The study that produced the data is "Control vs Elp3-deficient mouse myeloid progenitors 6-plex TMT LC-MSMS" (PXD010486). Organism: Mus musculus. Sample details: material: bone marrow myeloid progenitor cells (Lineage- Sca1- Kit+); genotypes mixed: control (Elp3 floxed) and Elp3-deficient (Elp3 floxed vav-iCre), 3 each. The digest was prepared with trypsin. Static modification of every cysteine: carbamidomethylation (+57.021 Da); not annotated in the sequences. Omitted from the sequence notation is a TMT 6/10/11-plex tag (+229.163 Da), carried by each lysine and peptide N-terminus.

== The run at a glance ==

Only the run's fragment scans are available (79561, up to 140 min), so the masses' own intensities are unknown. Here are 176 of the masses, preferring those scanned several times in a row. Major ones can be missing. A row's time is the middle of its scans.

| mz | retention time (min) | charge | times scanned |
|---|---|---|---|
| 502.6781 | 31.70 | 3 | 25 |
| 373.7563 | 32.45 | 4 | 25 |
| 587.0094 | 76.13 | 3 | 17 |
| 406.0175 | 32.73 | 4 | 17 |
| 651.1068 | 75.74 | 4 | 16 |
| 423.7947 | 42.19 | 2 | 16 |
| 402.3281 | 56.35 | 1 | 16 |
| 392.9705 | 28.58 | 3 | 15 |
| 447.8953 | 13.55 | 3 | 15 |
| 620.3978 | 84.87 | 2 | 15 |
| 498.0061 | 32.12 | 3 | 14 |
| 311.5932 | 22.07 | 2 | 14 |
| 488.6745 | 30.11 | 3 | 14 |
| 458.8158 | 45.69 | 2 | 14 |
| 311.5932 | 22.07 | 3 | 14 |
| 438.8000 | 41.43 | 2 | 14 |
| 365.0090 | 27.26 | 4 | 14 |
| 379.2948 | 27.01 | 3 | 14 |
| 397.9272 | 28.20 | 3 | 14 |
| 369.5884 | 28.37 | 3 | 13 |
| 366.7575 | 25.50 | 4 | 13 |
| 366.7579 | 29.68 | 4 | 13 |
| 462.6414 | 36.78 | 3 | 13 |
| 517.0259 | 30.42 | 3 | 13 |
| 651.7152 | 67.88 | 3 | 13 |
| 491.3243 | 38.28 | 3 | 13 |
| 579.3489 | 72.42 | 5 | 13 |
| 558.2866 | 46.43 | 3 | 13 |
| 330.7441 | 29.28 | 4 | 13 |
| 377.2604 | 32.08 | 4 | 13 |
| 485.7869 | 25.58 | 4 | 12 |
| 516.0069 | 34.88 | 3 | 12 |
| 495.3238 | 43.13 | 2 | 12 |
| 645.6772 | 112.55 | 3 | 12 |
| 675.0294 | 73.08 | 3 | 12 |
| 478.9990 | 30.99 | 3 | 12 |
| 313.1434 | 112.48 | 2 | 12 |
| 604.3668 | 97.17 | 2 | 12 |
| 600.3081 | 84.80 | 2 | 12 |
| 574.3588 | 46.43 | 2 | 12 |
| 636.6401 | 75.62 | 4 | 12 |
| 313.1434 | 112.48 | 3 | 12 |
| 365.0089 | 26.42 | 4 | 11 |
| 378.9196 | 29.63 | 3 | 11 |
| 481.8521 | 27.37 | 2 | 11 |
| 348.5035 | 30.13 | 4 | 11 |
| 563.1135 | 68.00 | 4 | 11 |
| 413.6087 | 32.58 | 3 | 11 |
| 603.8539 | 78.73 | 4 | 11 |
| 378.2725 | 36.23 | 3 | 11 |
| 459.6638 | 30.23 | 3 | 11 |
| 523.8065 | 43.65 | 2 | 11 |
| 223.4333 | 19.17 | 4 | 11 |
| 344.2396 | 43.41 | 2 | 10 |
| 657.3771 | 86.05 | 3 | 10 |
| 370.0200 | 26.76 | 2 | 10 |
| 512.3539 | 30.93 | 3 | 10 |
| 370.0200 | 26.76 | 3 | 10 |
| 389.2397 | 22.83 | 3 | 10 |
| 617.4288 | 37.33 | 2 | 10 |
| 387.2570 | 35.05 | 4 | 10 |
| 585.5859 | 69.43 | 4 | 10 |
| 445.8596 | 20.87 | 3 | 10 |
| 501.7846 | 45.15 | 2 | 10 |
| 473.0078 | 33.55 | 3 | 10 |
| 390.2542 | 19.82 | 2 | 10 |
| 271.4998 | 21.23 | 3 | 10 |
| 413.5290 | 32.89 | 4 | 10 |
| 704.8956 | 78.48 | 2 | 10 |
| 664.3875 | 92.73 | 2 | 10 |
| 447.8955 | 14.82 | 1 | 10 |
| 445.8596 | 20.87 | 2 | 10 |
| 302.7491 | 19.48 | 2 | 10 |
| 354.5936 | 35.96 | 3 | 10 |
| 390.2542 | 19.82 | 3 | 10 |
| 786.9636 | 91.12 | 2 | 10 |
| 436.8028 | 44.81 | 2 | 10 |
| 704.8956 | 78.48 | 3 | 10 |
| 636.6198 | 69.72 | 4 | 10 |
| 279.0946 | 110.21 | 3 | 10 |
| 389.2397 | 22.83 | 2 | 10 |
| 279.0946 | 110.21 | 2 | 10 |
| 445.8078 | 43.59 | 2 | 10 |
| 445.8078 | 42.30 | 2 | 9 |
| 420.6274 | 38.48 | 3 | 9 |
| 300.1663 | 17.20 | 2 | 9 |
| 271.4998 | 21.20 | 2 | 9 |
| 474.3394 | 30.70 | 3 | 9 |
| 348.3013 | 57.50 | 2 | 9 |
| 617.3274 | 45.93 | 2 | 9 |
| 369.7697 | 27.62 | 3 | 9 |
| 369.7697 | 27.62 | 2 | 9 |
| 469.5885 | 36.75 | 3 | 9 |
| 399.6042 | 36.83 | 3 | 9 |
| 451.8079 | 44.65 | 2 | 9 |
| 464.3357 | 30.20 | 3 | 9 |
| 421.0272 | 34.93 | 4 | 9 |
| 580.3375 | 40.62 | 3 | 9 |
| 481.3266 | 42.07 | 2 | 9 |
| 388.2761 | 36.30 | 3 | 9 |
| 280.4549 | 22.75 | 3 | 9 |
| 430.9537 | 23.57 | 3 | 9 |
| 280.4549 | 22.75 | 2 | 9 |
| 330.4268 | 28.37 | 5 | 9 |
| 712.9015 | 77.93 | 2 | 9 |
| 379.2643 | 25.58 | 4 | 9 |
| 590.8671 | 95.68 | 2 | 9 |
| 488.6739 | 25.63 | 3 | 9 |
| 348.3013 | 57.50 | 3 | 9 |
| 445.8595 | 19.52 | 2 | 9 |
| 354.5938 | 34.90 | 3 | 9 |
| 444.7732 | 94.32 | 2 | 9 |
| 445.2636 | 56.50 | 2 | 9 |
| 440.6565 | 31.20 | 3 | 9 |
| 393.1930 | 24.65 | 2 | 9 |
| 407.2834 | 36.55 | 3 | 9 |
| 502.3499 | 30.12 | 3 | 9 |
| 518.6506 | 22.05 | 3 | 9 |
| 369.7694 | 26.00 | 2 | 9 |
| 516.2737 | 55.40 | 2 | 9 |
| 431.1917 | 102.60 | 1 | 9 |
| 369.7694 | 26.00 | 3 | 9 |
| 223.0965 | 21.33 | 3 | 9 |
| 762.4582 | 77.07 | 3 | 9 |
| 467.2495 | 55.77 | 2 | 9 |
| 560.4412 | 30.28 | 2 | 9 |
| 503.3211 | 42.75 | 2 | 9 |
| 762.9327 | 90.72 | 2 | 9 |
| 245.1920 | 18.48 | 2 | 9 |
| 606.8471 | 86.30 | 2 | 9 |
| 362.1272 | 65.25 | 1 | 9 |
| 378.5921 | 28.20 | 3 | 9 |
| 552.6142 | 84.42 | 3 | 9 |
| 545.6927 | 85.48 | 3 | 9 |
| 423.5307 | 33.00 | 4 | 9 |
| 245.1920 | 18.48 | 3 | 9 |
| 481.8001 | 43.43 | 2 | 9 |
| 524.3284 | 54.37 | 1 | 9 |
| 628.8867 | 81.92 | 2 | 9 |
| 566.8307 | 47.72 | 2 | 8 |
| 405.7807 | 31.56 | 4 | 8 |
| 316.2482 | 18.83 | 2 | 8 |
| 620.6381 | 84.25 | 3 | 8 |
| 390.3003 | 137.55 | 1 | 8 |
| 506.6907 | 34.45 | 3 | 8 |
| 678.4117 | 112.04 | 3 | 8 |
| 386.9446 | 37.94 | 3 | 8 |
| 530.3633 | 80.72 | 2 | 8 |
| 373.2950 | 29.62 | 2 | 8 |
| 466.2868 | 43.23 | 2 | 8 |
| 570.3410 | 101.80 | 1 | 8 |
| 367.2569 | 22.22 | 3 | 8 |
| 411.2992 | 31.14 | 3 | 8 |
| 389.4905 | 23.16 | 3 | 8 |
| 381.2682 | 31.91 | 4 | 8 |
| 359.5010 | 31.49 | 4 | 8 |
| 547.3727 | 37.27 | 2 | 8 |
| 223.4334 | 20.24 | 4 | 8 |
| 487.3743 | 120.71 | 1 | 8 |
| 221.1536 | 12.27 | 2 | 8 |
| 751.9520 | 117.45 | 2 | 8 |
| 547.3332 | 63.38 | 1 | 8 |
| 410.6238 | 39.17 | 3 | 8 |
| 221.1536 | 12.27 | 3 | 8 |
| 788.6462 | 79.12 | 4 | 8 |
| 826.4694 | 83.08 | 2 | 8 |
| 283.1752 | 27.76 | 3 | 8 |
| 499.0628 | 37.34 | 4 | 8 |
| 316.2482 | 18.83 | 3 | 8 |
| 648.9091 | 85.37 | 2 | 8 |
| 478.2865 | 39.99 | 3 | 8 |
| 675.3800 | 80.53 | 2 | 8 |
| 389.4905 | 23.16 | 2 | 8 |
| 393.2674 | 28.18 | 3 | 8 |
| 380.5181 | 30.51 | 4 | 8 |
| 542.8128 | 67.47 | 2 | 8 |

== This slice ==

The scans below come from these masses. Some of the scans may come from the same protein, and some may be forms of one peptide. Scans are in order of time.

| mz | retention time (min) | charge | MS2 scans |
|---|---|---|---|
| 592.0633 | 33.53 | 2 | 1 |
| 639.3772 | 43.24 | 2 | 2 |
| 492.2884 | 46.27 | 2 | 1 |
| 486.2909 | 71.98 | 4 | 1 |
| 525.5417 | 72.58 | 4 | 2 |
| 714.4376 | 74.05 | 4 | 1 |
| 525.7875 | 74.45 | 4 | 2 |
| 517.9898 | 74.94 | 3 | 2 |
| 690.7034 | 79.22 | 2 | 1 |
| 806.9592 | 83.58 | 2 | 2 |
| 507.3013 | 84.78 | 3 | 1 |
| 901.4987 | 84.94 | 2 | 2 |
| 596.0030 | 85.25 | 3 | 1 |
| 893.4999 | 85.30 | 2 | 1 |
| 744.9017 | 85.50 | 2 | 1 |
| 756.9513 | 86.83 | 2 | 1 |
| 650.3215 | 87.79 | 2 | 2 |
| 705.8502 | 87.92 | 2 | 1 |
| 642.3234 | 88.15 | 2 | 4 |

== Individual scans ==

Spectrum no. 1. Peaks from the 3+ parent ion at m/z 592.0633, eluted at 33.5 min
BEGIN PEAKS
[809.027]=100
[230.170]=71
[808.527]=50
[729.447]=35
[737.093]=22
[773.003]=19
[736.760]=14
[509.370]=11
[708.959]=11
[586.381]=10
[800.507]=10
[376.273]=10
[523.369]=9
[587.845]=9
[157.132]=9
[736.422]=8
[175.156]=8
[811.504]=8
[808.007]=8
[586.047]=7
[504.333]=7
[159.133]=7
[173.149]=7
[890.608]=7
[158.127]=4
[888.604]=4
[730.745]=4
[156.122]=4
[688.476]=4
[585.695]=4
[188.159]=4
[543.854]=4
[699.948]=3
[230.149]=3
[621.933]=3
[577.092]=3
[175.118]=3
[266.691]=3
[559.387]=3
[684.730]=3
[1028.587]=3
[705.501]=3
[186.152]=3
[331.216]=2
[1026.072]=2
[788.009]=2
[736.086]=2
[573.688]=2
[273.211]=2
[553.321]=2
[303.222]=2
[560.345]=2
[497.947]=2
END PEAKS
What each peak is:
intact tag: 230.17
y4: 729.45
prec-NH3^3: 586.38
y1: 376.27
b3^2: 523.37
prec-H2O^3: 586.05
y2: 504.33
b2: 688.48
y5^2: 543.85
b6^2: 699.95
b1: 331.22
a1: 303.22
Proposed peptides: {"TKKPQQK": "favoured"}

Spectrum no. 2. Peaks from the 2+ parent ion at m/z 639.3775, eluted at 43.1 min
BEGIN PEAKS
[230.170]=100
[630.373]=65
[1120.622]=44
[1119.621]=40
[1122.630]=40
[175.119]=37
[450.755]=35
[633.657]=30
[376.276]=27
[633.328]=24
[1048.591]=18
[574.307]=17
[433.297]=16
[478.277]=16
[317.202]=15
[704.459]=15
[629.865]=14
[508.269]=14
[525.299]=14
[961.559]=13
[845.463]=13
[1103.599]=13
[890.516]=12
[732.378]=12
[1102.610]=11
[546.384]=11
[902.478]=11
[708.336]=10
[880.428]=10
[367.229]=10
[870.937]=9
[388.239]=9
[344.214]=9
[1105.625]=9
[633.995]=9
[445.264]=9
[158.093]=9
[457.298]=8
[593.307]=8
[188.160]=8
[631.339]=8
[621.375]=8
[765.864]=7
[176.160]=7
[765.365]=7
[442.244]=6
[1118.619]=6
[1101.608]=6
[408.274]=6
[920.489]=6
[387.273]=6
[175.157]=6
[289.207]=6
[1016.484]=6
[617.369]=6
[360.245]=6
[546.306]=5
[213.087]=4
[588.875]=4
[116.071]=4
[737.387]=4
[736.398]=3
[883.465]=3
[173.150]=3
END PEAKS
What each peak is:
intact tag: 230.17
prec-H2O^2: 630.37
y1: 376.28
b4: 574.31
y2: 433.30
b1: 317.20
y5: 704.46
y8: 961.56
b7: 845.46
y7: 890.52
b6: 732.38
y3: 546.38
b8: 902.48
b2: 388.24
y5-NH3^2: 344.21
b3: 445.26
b5: 631.34
a1: 289.21
a2: 360.25
Proposed peptides: {"SAGEGTLGK": "secure"}

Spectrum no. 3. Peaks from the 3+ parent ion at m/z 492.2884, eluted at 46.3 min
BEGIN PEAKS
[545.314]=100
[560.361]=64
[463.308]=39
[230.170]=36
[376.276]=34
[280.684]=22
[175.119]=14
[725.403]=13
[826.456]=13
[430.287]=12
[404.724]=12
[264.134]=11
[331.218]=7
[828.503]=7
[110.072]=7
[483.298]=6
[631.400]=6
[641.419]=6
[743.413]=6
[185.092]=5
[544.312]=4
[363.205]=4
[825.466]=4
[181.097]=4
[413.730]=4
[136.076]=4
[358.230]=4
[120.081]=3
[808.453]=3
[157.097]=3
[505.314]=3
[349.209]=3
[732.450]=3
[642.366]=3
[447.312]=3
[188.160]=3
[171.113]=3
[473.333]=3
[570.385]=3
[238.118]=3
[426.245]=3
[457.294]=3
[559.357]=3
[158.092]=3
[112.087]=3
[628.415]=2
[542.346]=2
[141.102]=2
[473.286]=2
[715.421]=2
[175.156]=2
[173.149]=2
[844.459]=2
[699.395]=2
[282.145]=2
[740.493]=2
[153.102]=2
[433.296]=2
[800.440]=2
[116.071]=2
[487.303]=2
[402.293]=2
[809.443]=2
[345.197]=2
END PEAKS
What each peak is:
b3: 545.31
y3: 560.36
y2: 463.31
intact tag: 230.17
y1: 376.28
y3^2: 280.68
b5-H2O: 725.40
b6-H2O: 826.46
b2: 430.29
b1: 331.22
y4: 631.40
b5: 743.41
internal PS: 185.09
internal PS-CO: 157.10
y5: 732.45
b4: 642.37
y3-H2O: 542.35
y5-NH3: 715.42
b6: 844.46
a2: 402.29
Proposed peptides: {"TVDPTTAPSK": "secure"}

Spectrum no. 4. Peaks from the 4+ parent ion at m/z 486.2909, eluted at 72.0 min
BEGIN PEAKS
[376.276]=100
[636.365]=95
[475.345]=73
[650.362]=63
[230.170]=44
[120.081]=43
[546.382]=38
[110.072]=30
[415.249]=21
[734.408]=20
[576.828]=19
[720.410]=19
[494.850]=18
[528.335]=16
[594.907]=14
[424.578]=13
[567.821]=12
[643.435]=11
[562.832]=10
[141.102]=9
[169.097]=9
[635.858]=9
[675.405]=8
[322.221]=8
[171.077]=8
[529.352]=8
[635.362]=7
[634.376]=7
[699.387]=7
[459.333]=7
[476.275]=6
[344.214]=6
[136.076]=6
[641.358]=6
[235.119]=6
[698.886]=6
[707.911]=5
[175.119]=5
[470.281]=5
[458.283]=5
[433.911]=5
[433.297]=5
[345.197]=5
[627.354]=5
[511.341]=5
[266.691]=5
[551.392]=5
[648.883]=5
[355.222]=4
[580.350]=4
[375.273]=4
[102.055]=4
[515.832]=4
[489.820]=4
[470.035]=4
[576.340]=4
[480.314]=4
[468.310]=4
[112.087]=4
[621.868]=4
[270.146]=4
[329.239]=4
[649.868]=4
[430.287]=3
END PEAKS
What each peak is:
y1: 376.28
y2: 475.35
b9^2: 650.36
intact tag: 230.17
immonium F: 120.08
y3: 546.38
immonium H: 110.07
b2: 415.25
b11^2: 734.41
b8^2: 576.83
b3: 528.34
b8-H2O^2: 567.82
y4: 643.44
internal PA-CO: 141.10
internal PA: 169.10
b4: 675.41
y4^2: 322.22
y3-NH3: 529.35
y9^2: 634.38
b10^2 13C: 699.39
b6-NH3^2: 476.28
b1: 344.21
b9-H2O^2: 641.36
b10^2: 698.89
y10^2: 707.91
b9^3: 433.91
immonium R-NH3: 112.09
Proposed peptides: {"NALFHRPSFPAVK": "secure"}

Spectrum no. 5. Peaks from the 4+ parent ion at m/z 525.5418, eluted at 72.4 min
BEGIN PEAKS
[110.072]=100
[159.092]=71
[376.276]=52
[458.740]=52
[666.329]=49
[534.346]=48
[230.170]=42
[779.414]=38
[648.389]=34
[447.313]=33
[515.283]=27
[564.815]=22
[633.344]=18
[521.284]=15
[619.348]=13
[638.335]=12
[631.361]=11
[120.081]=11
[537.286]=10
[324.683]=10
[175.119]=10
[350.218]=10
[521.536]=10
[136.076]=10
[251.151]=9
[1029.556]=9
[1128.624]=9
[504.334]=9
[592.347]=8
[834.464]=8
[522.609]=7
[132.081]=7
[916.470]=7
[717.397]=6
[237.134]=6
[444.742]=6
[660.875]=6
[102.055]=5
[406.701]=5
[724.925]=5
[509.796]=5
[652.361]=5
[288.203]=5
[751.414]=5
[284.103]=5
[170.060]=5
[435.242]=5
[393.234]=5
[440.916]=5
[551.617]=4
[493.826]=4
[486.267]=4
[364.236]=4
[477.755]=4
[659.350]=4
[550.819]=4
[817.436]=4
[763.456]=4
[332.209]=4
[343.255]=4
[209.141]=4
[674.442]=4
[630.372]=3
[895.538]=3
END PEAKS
What each peak is:
immonium H: 110.07
immonium W: 159.09
y1: 376.28
b6^2: 458.74
b4: 666.33
y3: 534.35
intact tag: 230.17
b5: 779.41
y4: 648.39
y2: 447.31
b7^2: 515.28
b8^2: 564.82
b9^2: 633.34
prec-NH3^4: 521.28
a4: 638.34
y4-NH3: 631.36
b3: 537.29
internal HLV: 350.22
prec-NH3^4 13C: 521.54
immonium Y: 136.08
internal LH: 251.15
b7: 1029.56
b8: 1128.62
y8^2: 592.35
y5: 834.46
b11^3: 522.61
b6: 916.47
internal VH: 237.13
y9^2: 660.88
immonium E: 102.06
y9-NH3^2: 652.36
b1: 393.23
y9^3: 440.92
b12^3: 551.62
y6^2: 486.27
internal LHL: 364.24
y6-NH3^2: 477.76
y5-NH3: 817.44
internal VH-CO: 209.14
y4-H2O: 630.37
Proposed peptides: {"YSGELHLVHWNSAK": "secure"}

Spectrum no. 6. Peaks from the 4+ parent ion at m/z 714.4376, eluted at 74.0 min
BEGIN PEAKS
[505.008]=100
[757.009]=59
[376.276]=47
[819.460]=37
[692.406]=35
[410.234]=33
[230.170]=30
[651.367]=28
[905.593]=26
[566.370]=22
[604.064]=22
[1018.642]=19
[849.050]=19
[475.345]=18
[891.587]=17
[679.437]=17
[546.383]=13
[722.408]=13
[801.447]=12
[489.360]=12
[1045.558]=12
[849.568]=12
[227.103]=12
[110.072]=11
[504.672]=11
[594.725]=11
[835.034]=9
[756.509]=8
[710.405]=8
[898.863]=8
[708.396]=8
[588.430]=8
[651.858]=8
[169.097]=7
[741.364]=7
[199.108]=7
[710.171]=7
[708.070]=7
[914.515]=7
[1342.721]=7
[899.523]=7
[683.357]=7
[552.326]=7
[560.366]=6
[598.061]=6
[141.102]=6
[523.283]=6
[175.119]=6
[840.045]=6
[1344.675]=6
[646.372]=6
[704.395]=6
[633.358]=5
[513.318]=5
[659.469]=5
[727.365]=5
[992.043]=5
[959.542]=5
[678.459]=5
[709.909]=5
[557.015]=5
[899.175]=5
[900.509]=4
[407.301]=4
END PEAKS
What each peak is: none
Proposed peptides: none found

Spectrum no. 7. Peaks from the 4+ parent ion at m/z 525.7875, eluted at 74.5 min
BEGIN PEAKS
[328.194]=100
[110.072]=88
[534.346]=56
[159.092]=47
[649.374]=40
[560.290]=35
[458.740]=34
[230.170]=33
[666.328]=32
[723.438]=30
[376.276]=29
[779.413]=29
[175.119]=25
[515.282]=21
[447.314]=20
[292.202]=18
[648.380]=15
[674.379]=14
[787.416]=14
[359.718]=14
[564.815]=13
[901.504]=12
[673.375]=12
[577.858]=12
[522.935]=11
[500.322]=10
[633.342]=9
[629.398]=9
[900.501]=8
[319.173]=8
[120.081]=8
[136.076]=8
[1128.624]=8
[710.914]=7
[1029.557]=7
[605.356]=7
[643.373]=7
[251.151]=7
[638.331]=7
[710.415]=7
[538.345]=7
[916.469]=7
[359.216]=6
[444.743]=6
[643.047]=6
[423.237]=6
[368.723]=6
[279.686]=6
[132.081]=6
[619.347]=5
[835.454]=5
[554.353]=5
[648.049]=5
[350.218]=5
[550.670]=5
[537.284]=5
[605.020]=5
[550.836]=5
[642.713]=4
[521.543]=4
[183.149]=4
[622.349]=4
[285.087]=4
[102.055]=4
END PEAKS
Relative to scan 5, this peptide measures about 0.98 Da heavier. Shared peaks include scan 5's b7, b7^2, b8, b8^2, b9^2, y1, y2 and y3. Shifted by that mass, divided by the ion's charge: that scan's b11^3 to 522.94, y4 to 649.37, y5 to 835.45.
What each peak is:
immonium H: 110.07
y3: 534.35
immonium W: 159.09
y4: 649.37
b6^2: 458.74
intact tag: 230.17
b4: 666.33
y1: 376.28
b5: 779.41
b7^2: 515.28
y2: 447.31
b8^2: 564.82
b11^3: 522.94
b9^2: 633.34
immonium Y: 136.08
b8: 1128.62
b7: 1029.56
internal LH: 251.15
a4: 638.33
b6: 916.47
y5: 835.45
internal HLV: 350.22
b3: 537.28
immonium E: 102.06
Proposed peptides: {"YSGELHLVHWN(deam)SAK": "secure"}

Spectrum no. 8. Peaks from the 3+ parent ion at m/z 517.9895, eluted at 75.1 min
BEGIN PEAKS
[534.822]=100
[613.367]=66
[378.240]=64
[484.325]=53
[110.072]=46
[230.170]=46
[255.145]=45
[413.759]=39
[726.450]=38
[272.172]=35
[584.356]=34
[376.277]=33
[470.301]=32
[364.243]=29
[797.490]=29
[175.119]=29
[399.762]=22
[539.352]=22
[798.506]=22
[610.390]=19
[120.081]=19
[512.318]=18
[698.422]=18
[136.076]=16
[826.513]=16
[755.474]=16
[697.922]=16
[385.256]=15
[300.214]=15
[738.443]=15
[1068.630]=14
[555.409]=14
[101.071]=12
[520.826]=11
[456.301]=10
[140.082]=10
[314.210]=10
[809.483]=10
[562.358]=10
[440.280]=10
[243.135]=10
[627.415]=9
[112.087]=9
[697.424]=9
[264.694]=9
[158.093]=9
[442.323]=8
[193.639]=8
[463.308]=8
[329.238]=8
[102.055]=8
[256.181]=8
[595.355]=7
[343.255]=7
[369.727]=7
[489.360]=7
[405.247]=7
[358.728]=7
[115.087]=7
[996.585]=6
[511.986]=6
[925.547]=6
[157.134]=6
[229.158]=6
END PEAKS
What each peak is:
b8^2: 534.82
y5: 613.37
b5^2: 378.24
y4: 484.33
intact tag: 230.17
y2-NH3: 255.15
b6^2: 413.76
y6: 726.45
y2: 272.17
b9^2: 584.36
b7^2: 470.30
y7: 797.49
y1: 175.12
b3-NH3: 539.35
b4-NH3: 610.39
prec-NH3^3: 512.32
b6: 826.51
b5: 755.47
y3: 385.26
b5-NH3: 738.44
b8: 1068.63
immonium Q: 101.07
b4^2: 314.21
b6-NH3: 809.48
b2-NH3: 440.28
internal LE: 243.14
b4: 627.42
immonium R-NH3: 112.09
y1-NH3: 158.09
b1^2: 193.64
immonium E: 102.06
y5-H2O: 595.36
b5-NH3^2: 369.73
b6-NH3^2: 405.25
y9: 996.59
prec-H2O^3: 511.99
y8: 925.55
b2^2: 229.16
Proposed peptides: {"RAVAQALEVIPR": "secure"}

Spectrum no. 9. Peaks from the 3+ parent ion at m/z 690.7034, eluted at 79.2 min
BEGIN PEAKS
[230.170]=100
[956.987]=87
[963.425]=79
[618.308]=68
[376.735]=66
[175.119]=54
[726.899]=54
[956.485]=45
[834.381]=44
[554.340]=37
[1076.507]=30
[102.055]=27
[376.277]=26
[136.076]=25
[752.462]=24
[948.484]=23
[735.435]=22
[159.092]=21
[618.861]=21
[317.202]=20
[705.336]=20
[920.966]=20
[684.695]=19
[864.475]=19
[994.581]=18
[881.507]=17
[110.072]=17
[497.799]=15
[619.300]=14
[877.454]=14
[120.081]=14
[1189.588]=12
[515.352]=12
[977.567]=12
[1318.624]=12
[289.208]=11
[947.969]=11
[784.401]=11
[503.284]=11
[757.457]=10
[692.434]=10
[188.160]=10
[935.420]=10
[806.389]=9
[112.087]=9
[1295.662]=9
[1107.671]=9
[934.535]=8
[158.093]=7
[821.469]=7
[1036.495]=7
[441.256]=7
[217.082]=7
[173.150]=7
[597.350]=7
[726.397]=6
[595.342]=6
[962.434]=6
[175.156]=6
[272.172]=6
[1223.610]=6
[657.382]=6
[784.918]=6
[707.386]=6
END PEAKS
What each peak is:
intact tag: 230.17
b6: 963.43
b3: 618.31
y4^2: 376.74
y1: 175.12
y10^2: 726.90
b5: 834.38
y7^2: 554.34
b7: 1076.51
immonium E: 102.06
immonium Y: 136.08
y4: 752.46
b12^2: 948.48
y4-NH3: 735.44
immonium W: 159.09
y8^2: 618.86
b1: 317.20
b4: 705.34
prec-H2O^3: 684.70
y5-NH3: 864.48
y6: 994.58
y5: 881.51
y6^2: 497.80
y12^2: 877.45
b8: 1189.59
y2-NH3: 515.35
y6-NH3: 977.57
b9: 1318.62
a1: 289.21
y11^2: 784.40
b2: 503.28
a5: 806.39
immonium R-NH3: 112.09
y7: 1107.67
y1-NH3: 158.09
y5^2: 441.26
internal SE: 217.08
Proposed peptides: {"SWDSEEILEGYKR": "secure"}

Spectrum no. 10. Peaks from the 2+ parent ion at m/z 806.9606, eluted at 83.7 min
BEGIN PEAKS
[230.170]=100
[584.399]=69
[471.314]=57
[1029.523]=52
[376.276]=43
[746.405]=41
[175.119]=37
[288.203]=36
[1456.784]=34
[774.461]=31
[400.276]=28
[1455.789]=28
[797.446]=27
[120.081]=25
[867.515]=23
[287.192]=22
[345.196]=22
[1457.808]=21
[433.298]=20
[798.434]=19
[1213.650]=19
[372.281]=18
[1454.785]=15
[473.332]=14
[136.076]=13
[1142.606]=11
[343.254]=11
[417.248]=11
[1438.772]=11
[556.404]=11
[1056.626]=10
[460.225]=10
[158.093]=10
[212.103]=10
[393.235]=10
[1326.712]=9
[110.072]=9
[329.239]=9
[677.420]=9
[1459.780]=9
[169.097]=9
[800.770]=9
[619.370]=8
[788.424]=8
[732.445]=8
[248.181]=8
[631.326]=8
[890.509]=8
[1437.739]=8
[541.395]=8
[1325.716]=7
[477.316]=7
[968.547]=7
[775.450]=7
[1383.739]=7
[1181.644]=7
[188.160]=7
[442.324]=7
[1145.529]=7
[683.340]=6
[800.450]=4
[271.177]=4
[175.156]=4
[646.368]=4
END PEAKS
What each peak is:
intact tag: 230.17
b4: 584.40
b3: 471.31
y9: 1029.52
y6: 746.41
y1: 175.12
y2: 288.20
b2: 400.28
b7: 867.52
b1: 287.19
y11: 1213.65
a2: 372.28
y10: 1142.61
y3: 417.25
a4: 556.40
y1-NH3: 158.09
b11 13C: 1326.71
internal PA: 169.10
b11: 1325.72
y2-NH3: 271.18
Proposed peptides: {"GIALPADTVEELR": "secure"}

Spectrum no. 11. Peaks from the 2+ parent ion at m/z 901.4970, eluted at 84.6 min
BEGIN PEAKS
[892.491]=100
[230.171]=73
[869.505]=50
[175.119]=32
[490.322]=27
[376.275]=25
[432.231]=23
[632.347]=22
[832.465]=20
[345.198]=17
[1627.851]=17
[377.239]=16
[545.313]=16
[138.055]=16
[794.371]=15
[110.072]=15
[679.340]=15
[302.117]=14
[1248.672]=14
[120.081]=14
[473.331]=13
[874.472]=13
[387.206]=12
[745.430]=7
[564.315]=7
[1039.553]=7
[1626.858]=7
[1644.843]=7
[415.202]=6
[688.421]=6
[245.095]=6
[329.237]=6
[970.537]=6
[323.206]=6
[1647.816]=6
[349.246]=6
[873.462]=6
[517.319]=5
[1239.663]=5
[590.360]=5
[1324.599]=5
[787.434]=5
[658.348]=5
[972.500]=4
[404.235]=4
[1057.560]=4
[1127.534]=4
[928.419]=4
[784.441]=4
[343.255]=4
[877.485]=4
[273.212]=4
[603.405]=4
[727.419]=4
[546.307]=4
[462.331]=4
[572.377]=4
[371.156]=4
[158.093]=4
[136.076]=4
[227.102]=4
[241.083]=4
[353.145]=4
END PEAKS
What each peak is:
prec-H2O^2: 892.49
intact tag: 230.17
y1: 175.12
b2: 432.23
b4: 632.35
b6: 832.47
b1: 345.20
b3: 545.31
b5: 745.43
y9-H2O: 1039.55
y8: 970.54
a3: 517.32
y11-H2O: 1239.66
a2: 404.24
y9: 1057.56
b5-H2O: 727.42
internal P(ox)EQ: 371.16
y1-NH3: 158.09
internal P(ox)EQ-H2O: 353.15
Proposed peptides: {"DSISLSP(ox)EQLAQLR": "favoured"}

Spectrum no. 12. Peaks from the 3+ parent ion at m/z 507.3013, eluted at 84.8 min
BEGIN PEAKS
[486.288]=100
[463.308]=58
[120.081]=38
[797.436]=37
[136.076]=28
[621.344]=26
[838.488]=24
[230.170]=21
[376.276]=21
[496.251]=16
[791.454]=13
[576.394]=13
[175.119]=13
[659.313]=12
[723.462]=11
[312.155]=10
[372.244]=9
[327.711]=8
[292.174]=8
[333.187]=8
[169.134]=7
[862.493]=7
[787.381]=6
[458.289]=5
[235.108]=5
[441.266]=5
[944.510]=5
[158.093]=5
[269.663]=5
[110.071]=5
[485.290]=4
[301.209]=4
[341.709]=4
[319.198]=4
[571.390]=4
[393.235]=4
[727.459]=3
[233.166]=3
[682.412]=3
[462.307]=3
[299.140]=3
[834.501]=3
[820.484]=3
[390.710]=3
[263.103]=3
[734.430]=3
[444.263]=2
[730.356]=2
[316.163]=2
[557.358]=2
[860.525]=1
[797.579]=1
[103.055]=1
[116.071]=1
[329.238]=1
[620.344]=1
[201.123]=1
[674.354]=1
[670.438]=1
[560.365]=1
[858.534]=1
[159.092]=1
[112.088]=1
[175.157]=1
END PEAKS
What each peak is:
b3: 486.29
y2: 463.31
immonium F: 120.08
b6: 797.44
y5: 838.49
intact tag: 230.17
y1: 376.28
y3: 576.39
y4: 723.46
internal PVD: 312.16
b2: 372.24
a3: 458.29
internal DF-CO: 235.11
b7: 944.51
b1: 301.21
b5: 682.41
y5-H2O: 820.48
internal DF: 263.10
internal LS: 201.12
Proposed peptides: {"AANPVDFLSK": "secure"}
Probably mixed in: YLDLGAYYSAR (3+, m/z 507.60): y1 175.12, y3 333.19, y4 496.25, b3 621.34, y5 659.31, y6 730.36, b4 734.43, b5 791.45, b6 862.49

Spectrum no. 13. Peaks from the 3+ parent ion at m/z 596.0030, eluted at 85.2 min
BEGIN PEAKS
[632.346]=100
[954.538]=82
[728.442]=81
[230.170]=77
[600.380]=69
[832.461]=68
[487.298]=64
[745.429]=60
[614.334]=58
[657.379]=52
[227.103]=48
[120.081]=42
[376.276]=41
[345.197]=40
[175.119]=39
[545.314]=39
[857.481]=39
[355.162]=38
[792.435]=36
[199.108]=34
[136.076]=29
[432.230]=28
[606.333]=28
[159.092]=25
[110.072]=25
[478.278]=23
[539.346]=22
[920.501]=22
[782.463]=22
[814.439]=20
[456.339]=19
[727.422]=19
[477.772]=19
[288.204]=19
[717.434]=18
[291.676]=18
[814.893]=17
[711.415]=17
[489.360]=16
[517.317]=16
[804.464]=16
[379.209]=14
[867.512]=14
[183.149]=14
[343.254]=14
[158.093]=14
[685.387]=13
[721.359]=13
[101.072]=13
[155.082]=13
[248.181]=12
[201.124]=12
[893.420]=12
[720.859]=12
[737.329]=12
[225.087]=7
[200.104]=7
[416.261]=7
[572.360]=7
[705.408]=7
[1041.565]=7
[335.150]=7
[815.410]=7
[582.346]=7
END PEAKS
What each peak is:
b4: 632.35
y8: 954.54
y6: 728.44
intact tag: 230.17
y5: 600.38
b6: 832.46
y4: 487.30
b5: 745.43
b4-H2O: 614.33
internal PE: 227.10
b1: 345.20
y1: 175.12
b3: 545.31
y7: 857.48
internal PEQ: 355.16
internal PE-CO: 199.11
b2: 432.23
b5-H2O: 727.42
y8^2: 477.77
y2: 288.20
a5: 717.43
y6-NH3: 711.42
a3: 517.32
a6: 804.46
y1-NH3: 158.09
immonium Q: 101.07
internal SI: 201.12
internal AQ: 200.10
y3: 416.26
y9: 1041.57
Proposed peptides: {"DSISLSPEQLAQLR": "secure"}

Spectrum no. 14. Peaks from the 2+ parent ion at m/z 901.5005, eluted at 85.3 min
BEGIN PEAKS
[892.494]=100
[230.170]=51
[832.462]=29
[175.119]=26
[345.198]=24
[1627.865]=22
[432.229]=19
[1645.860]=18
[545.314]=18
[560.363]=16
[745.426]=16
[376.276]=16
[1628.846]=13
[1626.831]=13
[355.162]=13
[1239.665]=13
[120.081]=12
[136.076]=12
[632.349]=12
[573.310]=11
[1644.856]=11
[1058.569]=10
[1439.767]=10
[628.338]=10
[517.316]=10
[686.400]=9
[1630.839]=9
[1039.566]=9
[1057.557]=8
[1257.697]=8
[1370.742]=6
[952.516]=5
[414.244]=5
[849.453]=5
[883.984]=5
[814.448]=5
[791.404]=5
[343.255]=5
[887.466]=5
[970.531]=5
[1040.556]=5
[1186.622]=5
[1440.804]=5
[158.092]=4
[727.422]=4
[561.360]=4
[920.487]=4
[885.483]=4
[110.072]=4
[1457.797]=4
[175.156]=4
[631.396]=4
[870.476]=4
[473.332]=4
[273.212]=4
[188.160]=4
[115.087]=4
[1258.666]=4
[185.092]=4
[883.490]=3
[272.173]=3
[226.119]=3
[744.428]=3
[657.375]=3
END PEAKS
What each peak is: none
Proposed peptides: unassigned

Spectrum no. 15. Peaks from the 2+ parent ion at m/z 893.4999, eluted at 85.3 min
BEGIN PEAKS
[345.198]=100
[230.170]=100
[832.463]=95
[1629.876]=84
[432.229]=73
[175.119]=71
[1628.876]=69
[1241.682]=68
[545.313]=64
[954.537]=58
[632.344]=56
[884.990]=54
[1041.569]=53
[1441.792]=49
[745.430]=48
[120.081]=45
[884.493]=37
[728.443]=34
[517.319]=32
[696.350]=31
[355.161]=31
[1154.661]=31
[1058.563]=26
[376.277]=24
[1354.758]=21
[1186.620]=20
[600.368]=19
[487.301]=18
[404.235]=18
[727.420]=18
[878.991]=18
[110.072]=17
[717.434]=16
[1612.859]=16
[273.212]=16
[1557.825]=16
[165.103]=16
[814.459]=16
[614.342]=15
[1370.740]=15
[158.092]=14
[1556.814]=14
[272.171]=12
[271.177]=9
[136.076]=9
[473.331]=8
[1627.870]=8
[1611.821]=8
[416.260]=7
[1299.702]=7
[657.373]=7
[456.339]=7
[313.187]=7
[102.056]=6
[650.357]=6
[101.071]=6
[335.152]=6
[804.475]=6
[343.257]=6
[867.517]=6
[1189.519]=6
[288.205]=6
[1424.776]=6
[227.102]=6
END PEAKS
The same neutral mass as scan 13, at another charge and at about the same time. Shared peaks include scan 13's b6, y1, y2, y3, y4, y6, y8 and y9.
What each peak is:
b1: 345.20
intact tag: 230.17
b6: 832.46
b2: 432.23
y1: 175.12
y11: 1241.68
b3: 545.31
y8: 954.54
b4: 632.34
prec-NH3^2: 884.99
y9: 1041.57
y13: 1441.79
b5: 745.43
prec-H2O^2: 884.49
y6: 728.44
a3: 517.32
internal PEQ: 355.16
y10: 1154.66
b8: 1058.56
y12: 1354.76
b9: 1186.62
y4: 487.30
a2: 404.24
b5-H2O: 727.42
a5: 717.43
b6-H2O: 814.46
b4-H2O: 614.34
b11: 1370.74
y1-NH3: 158.09
y2-NH3: 271.18
y3: 416.26
b10: 1299.70
internal QLA: 313.19
immonium E: 102.06
immonium Q: 101.07
y2: 288.21
y13-NH3: 1424.78
internal PE: 227.10
Proposed peptides: {"DSISLSPEQLAQLR": "secure"}

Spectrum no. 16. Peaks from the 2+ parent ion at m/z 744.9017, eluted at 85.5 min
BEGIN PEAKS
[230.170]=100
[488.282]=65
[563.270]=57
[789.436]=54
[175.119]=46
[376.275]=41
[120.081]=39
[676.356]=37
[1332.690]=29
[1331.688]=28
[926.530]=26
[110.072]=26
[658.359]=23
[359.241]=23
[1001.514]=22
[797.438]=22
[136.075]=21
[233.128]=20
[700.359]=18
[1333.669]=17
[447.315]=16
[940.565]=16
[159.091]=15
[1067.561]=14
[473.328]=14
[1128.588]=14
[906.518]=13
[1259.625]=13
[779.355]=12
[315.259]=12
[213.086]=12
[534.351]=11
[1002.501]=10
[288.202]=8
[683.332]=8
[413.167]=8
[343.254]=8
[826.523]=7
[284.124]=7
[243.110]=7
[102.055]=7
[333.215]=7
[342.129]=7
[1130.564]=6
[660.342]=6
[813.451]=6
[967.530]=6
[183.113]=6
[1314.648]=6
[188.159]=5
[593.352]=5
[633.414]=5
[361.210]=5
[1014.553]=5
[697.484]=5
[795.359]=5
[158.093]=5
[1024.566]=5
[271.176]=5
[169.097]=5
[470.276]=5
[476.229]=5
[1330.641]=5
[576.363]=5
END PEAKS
What each peak is:
intact tag: 230.17
y4: 488.28
b3: 563.27
b5: 789.44
y1: 175.12
b4: 676.36
y8: 926.53
y3: 359.24
b7: 1001.51
y6: 700.36
y10: 1128.59
y2: 288.20
y6-NH3: 683.33
internal PDEA: 413.17
immonium E: 102.06
a1: 333.22
internal PDE: 342.13
b8: 1130.56
y7: 813.45
b1: 361.21
y1-NH3: 158.09
y2-NH3: 271.18
y4-H2O: 470.28
Proposed peptides: {"MSDLIPDEALR": "secure"}

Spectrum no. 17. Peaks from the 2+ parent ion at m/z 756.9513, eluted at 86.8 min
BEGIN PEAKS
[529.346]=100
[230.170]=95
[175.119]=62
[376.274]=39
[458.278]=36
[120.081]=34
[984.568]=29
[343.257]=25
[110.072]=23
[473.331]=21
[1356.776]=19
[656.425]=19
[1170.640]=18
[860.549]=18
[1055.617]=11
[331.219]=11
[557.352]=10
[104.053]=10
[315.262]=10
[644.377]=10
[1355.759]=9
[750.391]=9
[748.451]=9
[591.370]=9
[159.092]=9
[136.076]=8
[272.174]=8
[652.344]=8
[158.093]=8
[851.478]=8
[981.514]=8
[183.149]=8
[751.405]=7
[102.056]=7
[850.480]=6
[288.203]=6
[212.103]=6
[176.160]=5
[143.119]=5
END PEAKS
What each peak is:
y5: 529.35
intact tag: 230.17
y1: 175.12
b2: 458.28
b7: 984.57
b1: 343.26
b4: 656.43
y11: 1170.64
y10: 1055.62
b3: 557.35
a1: 315.26
y6: 644.38
prec-NH3^2: 748.45
y1-NH3: 158.09
y2: 288.20
Proposed peptides: {"IDVVVNN(deam)AGILR": "secure"}

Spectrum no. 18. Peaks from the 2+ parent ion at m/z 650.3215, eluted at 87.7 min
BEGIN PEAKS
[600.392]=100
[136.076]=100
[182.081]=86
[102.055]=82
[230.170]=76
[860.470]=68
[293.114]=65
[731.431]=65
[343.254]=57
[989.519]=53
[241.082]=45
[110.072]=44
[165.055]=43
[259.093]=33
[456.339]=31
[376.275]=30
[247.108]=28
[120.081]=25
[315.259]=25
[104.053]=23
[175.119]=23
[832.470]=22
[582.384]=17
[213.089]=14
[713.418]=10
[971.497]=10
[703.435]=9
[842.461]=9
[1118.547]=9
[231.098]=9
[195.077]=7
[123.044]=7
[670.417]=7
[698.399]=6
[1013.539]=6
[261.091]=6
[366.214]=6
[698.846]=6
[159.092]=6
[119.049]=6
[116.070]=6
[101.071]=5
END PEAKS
What each peak is:
immonium Y: 136.08
y1: 182.08
immonium E: 102.06
intact tag: 230.17
b5: 860.47
y2-H2O: 293.11
b4: 731.43
b1: 343.25
b6: 989.52
internal EE-H2O: 241.08
internal EE: 259.09
b2: 456.34
a1: 315.26
immonium M: 104.05
b4-H2O: 713.42
b6-H2O: 971.50
a4: 703.44
b5-H2O: 842.46
b7: 1118.55
internal EE-CO: 231.10
immonium Q: 101.07
Proposed peptides: {"ILQM(ox)EEEY": "secure"}

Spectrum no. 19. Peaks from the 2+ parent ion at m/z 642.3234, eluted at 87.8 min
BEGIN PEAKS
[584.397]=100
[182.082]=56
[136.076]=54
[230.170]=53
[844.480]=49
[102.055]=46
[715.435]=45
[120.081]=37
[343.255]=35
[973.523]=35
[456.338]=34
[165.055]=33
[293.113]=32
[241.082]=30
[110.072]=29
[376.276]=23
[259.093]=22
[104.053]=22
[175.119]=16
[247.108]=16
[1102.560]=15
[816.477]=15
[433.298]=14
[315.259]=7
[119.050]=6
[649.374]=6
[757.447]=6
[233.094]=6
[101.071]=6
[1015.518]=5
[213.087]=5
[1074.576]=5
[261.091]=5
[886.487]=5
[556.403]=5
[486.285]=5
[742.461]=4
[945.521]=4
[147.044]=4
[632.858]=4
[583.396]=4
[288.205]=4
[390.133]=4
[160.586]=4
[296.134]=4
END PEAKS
Relative to scan 18, the neutral mass is about 16.00 Da lighter. Shared peaks include that scan's b1, b2 and y1. Shifted by that mass: scan 18's b4 to 715.44, b5 to 844.48, b6 to 973.52, b7 to 1102.56.
What each peak is:
b3: 584.40
y1: 182.08
immonium Y: 136.08
intact tag: 230.17
b5: 844.48
immonium E: 102.06
b4: 715.44
b1: 343.26
b6: 973.52
b2: 456.34
y2-H2O: 293.11
internal EE-H2O: 241.08
internal EE: 259.09
immonium M: 104.05
b7: 1102.56
a1: 315.26
internal ME-CO: 233.09
immonium Q: 101.07
a7: 1074.58
internal ME: 261.09
a3: 556.40
internal MEE: 390.13
Proposed peptides: {"ILQMEEEY": "secure"}

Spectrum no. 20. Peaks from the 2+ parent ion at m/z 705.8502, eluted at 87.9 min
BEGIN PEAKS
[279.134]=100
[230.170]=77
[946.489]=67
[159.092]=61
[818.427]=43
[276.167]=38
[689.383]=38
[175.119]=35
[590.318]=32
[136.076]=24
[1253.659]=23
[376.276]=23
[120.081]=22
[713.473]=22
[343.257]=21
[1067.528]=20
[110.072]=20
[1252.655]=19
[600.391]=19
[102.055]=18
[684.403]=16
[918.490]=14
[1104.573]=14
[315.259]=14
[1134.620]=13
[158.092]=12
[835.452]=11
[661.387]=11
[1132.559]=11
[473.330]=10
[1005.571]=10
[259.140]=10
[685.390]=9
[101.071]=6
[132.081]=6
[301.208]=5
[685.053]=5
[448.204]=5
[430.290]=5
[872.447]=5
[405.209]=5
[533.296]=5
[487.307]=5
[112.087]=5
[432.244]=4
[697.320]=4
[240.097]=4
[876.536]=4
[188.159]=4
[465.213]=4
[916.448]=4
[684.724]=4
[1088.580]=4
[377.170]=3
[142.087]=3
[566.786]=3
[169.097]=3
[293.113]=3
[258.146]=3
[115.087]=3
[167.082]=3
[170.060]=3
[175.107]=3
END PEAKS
What each peak is:
y2: 279.13
intact tag: 230.17
b7: 946.49
immonium W: 159.09
b6: 818.43
b5: 689.38
b4: 590.32
immonium Y: 136.08
immonium E: 102.06
a7: 918.49
a8: 1104.57
a5: 661.39
b8: 1132.56
immonium Q: 101.07
b1: 301.21
b3: 533.30
b2: 432.24
y3: 465.21
internal TGV: 258.15
Proposed peptides: {"AMTGVEQWPY": "secure"}

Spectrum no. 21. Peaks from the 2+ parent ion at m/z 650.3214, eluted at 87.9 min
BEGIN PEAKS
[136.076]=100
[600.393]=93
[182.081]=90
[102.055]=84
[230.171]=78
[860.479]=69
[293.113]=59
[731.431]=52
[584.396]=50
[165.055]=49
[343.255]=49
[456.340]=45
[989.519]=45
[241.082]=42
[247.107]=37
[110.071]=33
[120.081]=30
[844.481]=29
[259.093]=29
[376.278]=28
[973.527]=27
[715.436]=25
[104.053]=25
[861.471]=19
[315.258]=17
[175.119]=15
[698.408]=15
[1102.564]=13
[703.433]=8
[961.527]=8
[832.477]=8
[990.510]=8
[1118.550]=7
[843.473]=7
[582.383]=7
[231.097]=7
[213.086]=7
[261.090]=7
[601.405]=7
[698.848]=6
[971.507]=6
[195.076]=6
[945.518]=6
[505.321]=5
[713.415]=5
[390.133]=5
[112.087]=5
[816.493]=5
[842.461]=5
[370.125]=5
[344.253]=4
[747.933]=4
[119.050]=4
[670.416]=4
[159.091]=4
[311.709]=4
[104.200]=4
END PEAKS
Same precursor as scan 18 and at about the same time. Recurring here: that scan's b1, b2, b4, b5, b6, b7 and y1.
What each peak is:
immonium Y: 136.08
y1: 182.08
immonium E: 102.06
intact tag: 230.17
b5: 860.48
y2-H2O: 293.11
b4: 731.43
b3: 584.40
b1: 343.26
b2: 456.34
b6: 989.52
internal EE-H2O: 241.08
internal EE: 259.09
immonium M: 104.05
a1: 315.26
a6: 961.53
a5: 832.48
b7: 1118.55
internal EE-CO: 231.10
b6-H2O: 971.51
b4-H2O: 713.42
b5-H2O: 842.46
Proposed peptides: {"ILQM(ox)EEEY": "secure"}

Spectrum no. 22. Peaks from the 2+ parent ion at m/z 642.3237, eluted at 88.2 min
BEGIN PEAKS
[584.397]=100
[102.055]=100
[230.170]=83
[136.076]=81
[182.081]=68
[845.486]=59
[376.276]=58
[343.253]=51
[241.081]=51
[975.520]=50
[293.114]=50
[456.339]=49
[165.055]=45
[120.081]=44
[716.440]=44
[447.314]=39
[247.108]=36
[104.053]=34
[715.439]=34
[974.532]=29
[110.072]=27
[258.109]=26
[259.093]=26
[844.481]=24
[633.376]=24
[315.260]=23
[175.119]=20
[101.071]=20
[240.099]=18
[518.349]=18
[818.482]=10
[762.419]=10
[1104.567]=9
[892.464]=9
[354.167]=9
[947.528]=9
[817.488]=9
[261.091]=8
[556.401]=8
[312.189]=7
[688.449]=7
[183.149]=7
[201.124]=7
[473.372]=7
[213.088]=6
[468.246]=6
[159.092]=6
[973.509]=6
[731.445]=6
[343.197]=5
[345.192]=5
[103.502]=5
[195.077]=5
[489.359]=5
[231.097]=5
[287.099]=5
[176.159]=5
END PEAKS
Same precursor as scan 19 and at about the same time. Shared peaks include scan 19's b1, b2, b3, b4, b5 and y1.
What each peak is:
b3: 584.40
immonium E: 102.06
intact tag: 230.17
immonium Y: 136.08
y1: 182.08
b1: 343.25
y2-H2O: 293.11
b2: 456.34
immonium M: 104.05
b4: 715.44
b5: 844.48
a1: 315.26
immonium Q: 101.07
a3: 556.40
Proposed peptides: {"ILQMEEEY": "secure"}

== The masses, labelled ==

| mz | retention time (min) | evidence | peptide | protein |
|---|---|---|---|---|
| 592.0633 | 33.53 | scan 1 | TKKPQQK (uncertain) | Nifk, if the peptide is right |
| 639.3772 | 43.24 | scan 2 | SAGEGTLGK | Lrrfip1 |
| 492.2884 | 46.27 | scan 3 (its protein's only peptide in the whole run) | TVDPTTAPSK | Acp6 (rests on one peptide) |
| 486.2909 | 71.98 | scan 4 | NALFHRPSFPAVK | Nifk |
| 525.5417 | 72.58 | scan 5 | YSGELHLVHWNSAK | Ca1 |
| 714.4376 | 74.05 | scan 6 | not assigned | - |
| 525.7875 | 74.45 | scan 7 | YSGELHLVHWN(deam)SAK | Ca1 |
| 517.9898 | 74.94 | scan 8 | RAVAQALEVIPR | Cct3 |
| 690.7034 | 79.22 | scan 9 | SWDSEEILEGYKR | Nars1 |
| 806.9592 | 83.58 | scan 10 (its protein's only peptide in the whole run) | GIALPADTVEELR | Ada (rests on one peptide) |
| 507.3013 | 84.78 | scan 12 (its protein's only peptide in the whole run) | AANPVDFLSK | Ftsj3 (rests on one peptide) |
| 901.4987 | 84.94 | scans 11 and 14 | DSISLSP(ox)EQLAQLR (uncertain) | Ca1, if the peptide is right |
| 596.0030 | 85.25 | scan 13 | DSISLSPEQLAQLR | Ca1 |
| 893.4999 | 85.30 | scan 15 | DSISLSPEQLAQLR | Ca1 |
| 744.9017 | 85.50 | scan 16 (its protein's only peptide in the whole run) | MSDLIPDEALR | Nsmce2 (rests on one peptide) |
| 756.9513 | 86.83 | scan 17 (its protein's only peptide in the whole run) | IDVVVNN(deam)AGILR | Hsd17b4 (rests on one peptide) |
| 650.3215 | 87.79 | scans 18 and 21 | ILQM(ox)EEEY | Cct3 |
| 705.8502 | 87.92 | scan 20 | AMTGVEQWPY | Cct3 |
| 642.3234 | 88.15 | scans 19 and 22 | ILQMEEEY | Cct3 |

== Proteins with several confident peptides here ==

- Scans 5, 7, 13 and 15: 2 peptides of Carbonic anhydrase 1 (Ca1, P13634). These scans cover residues 115-128 and 215-228 of its 261 residues. Scan 11 may belong here too.
- Scans 8, 18, 19, 20, 21 and 22: 3 peptides of T-complex protein 1 subunit gamma (Cct3, P80318). These scans cover residues 267-274 and 428-449 of its 545 residues.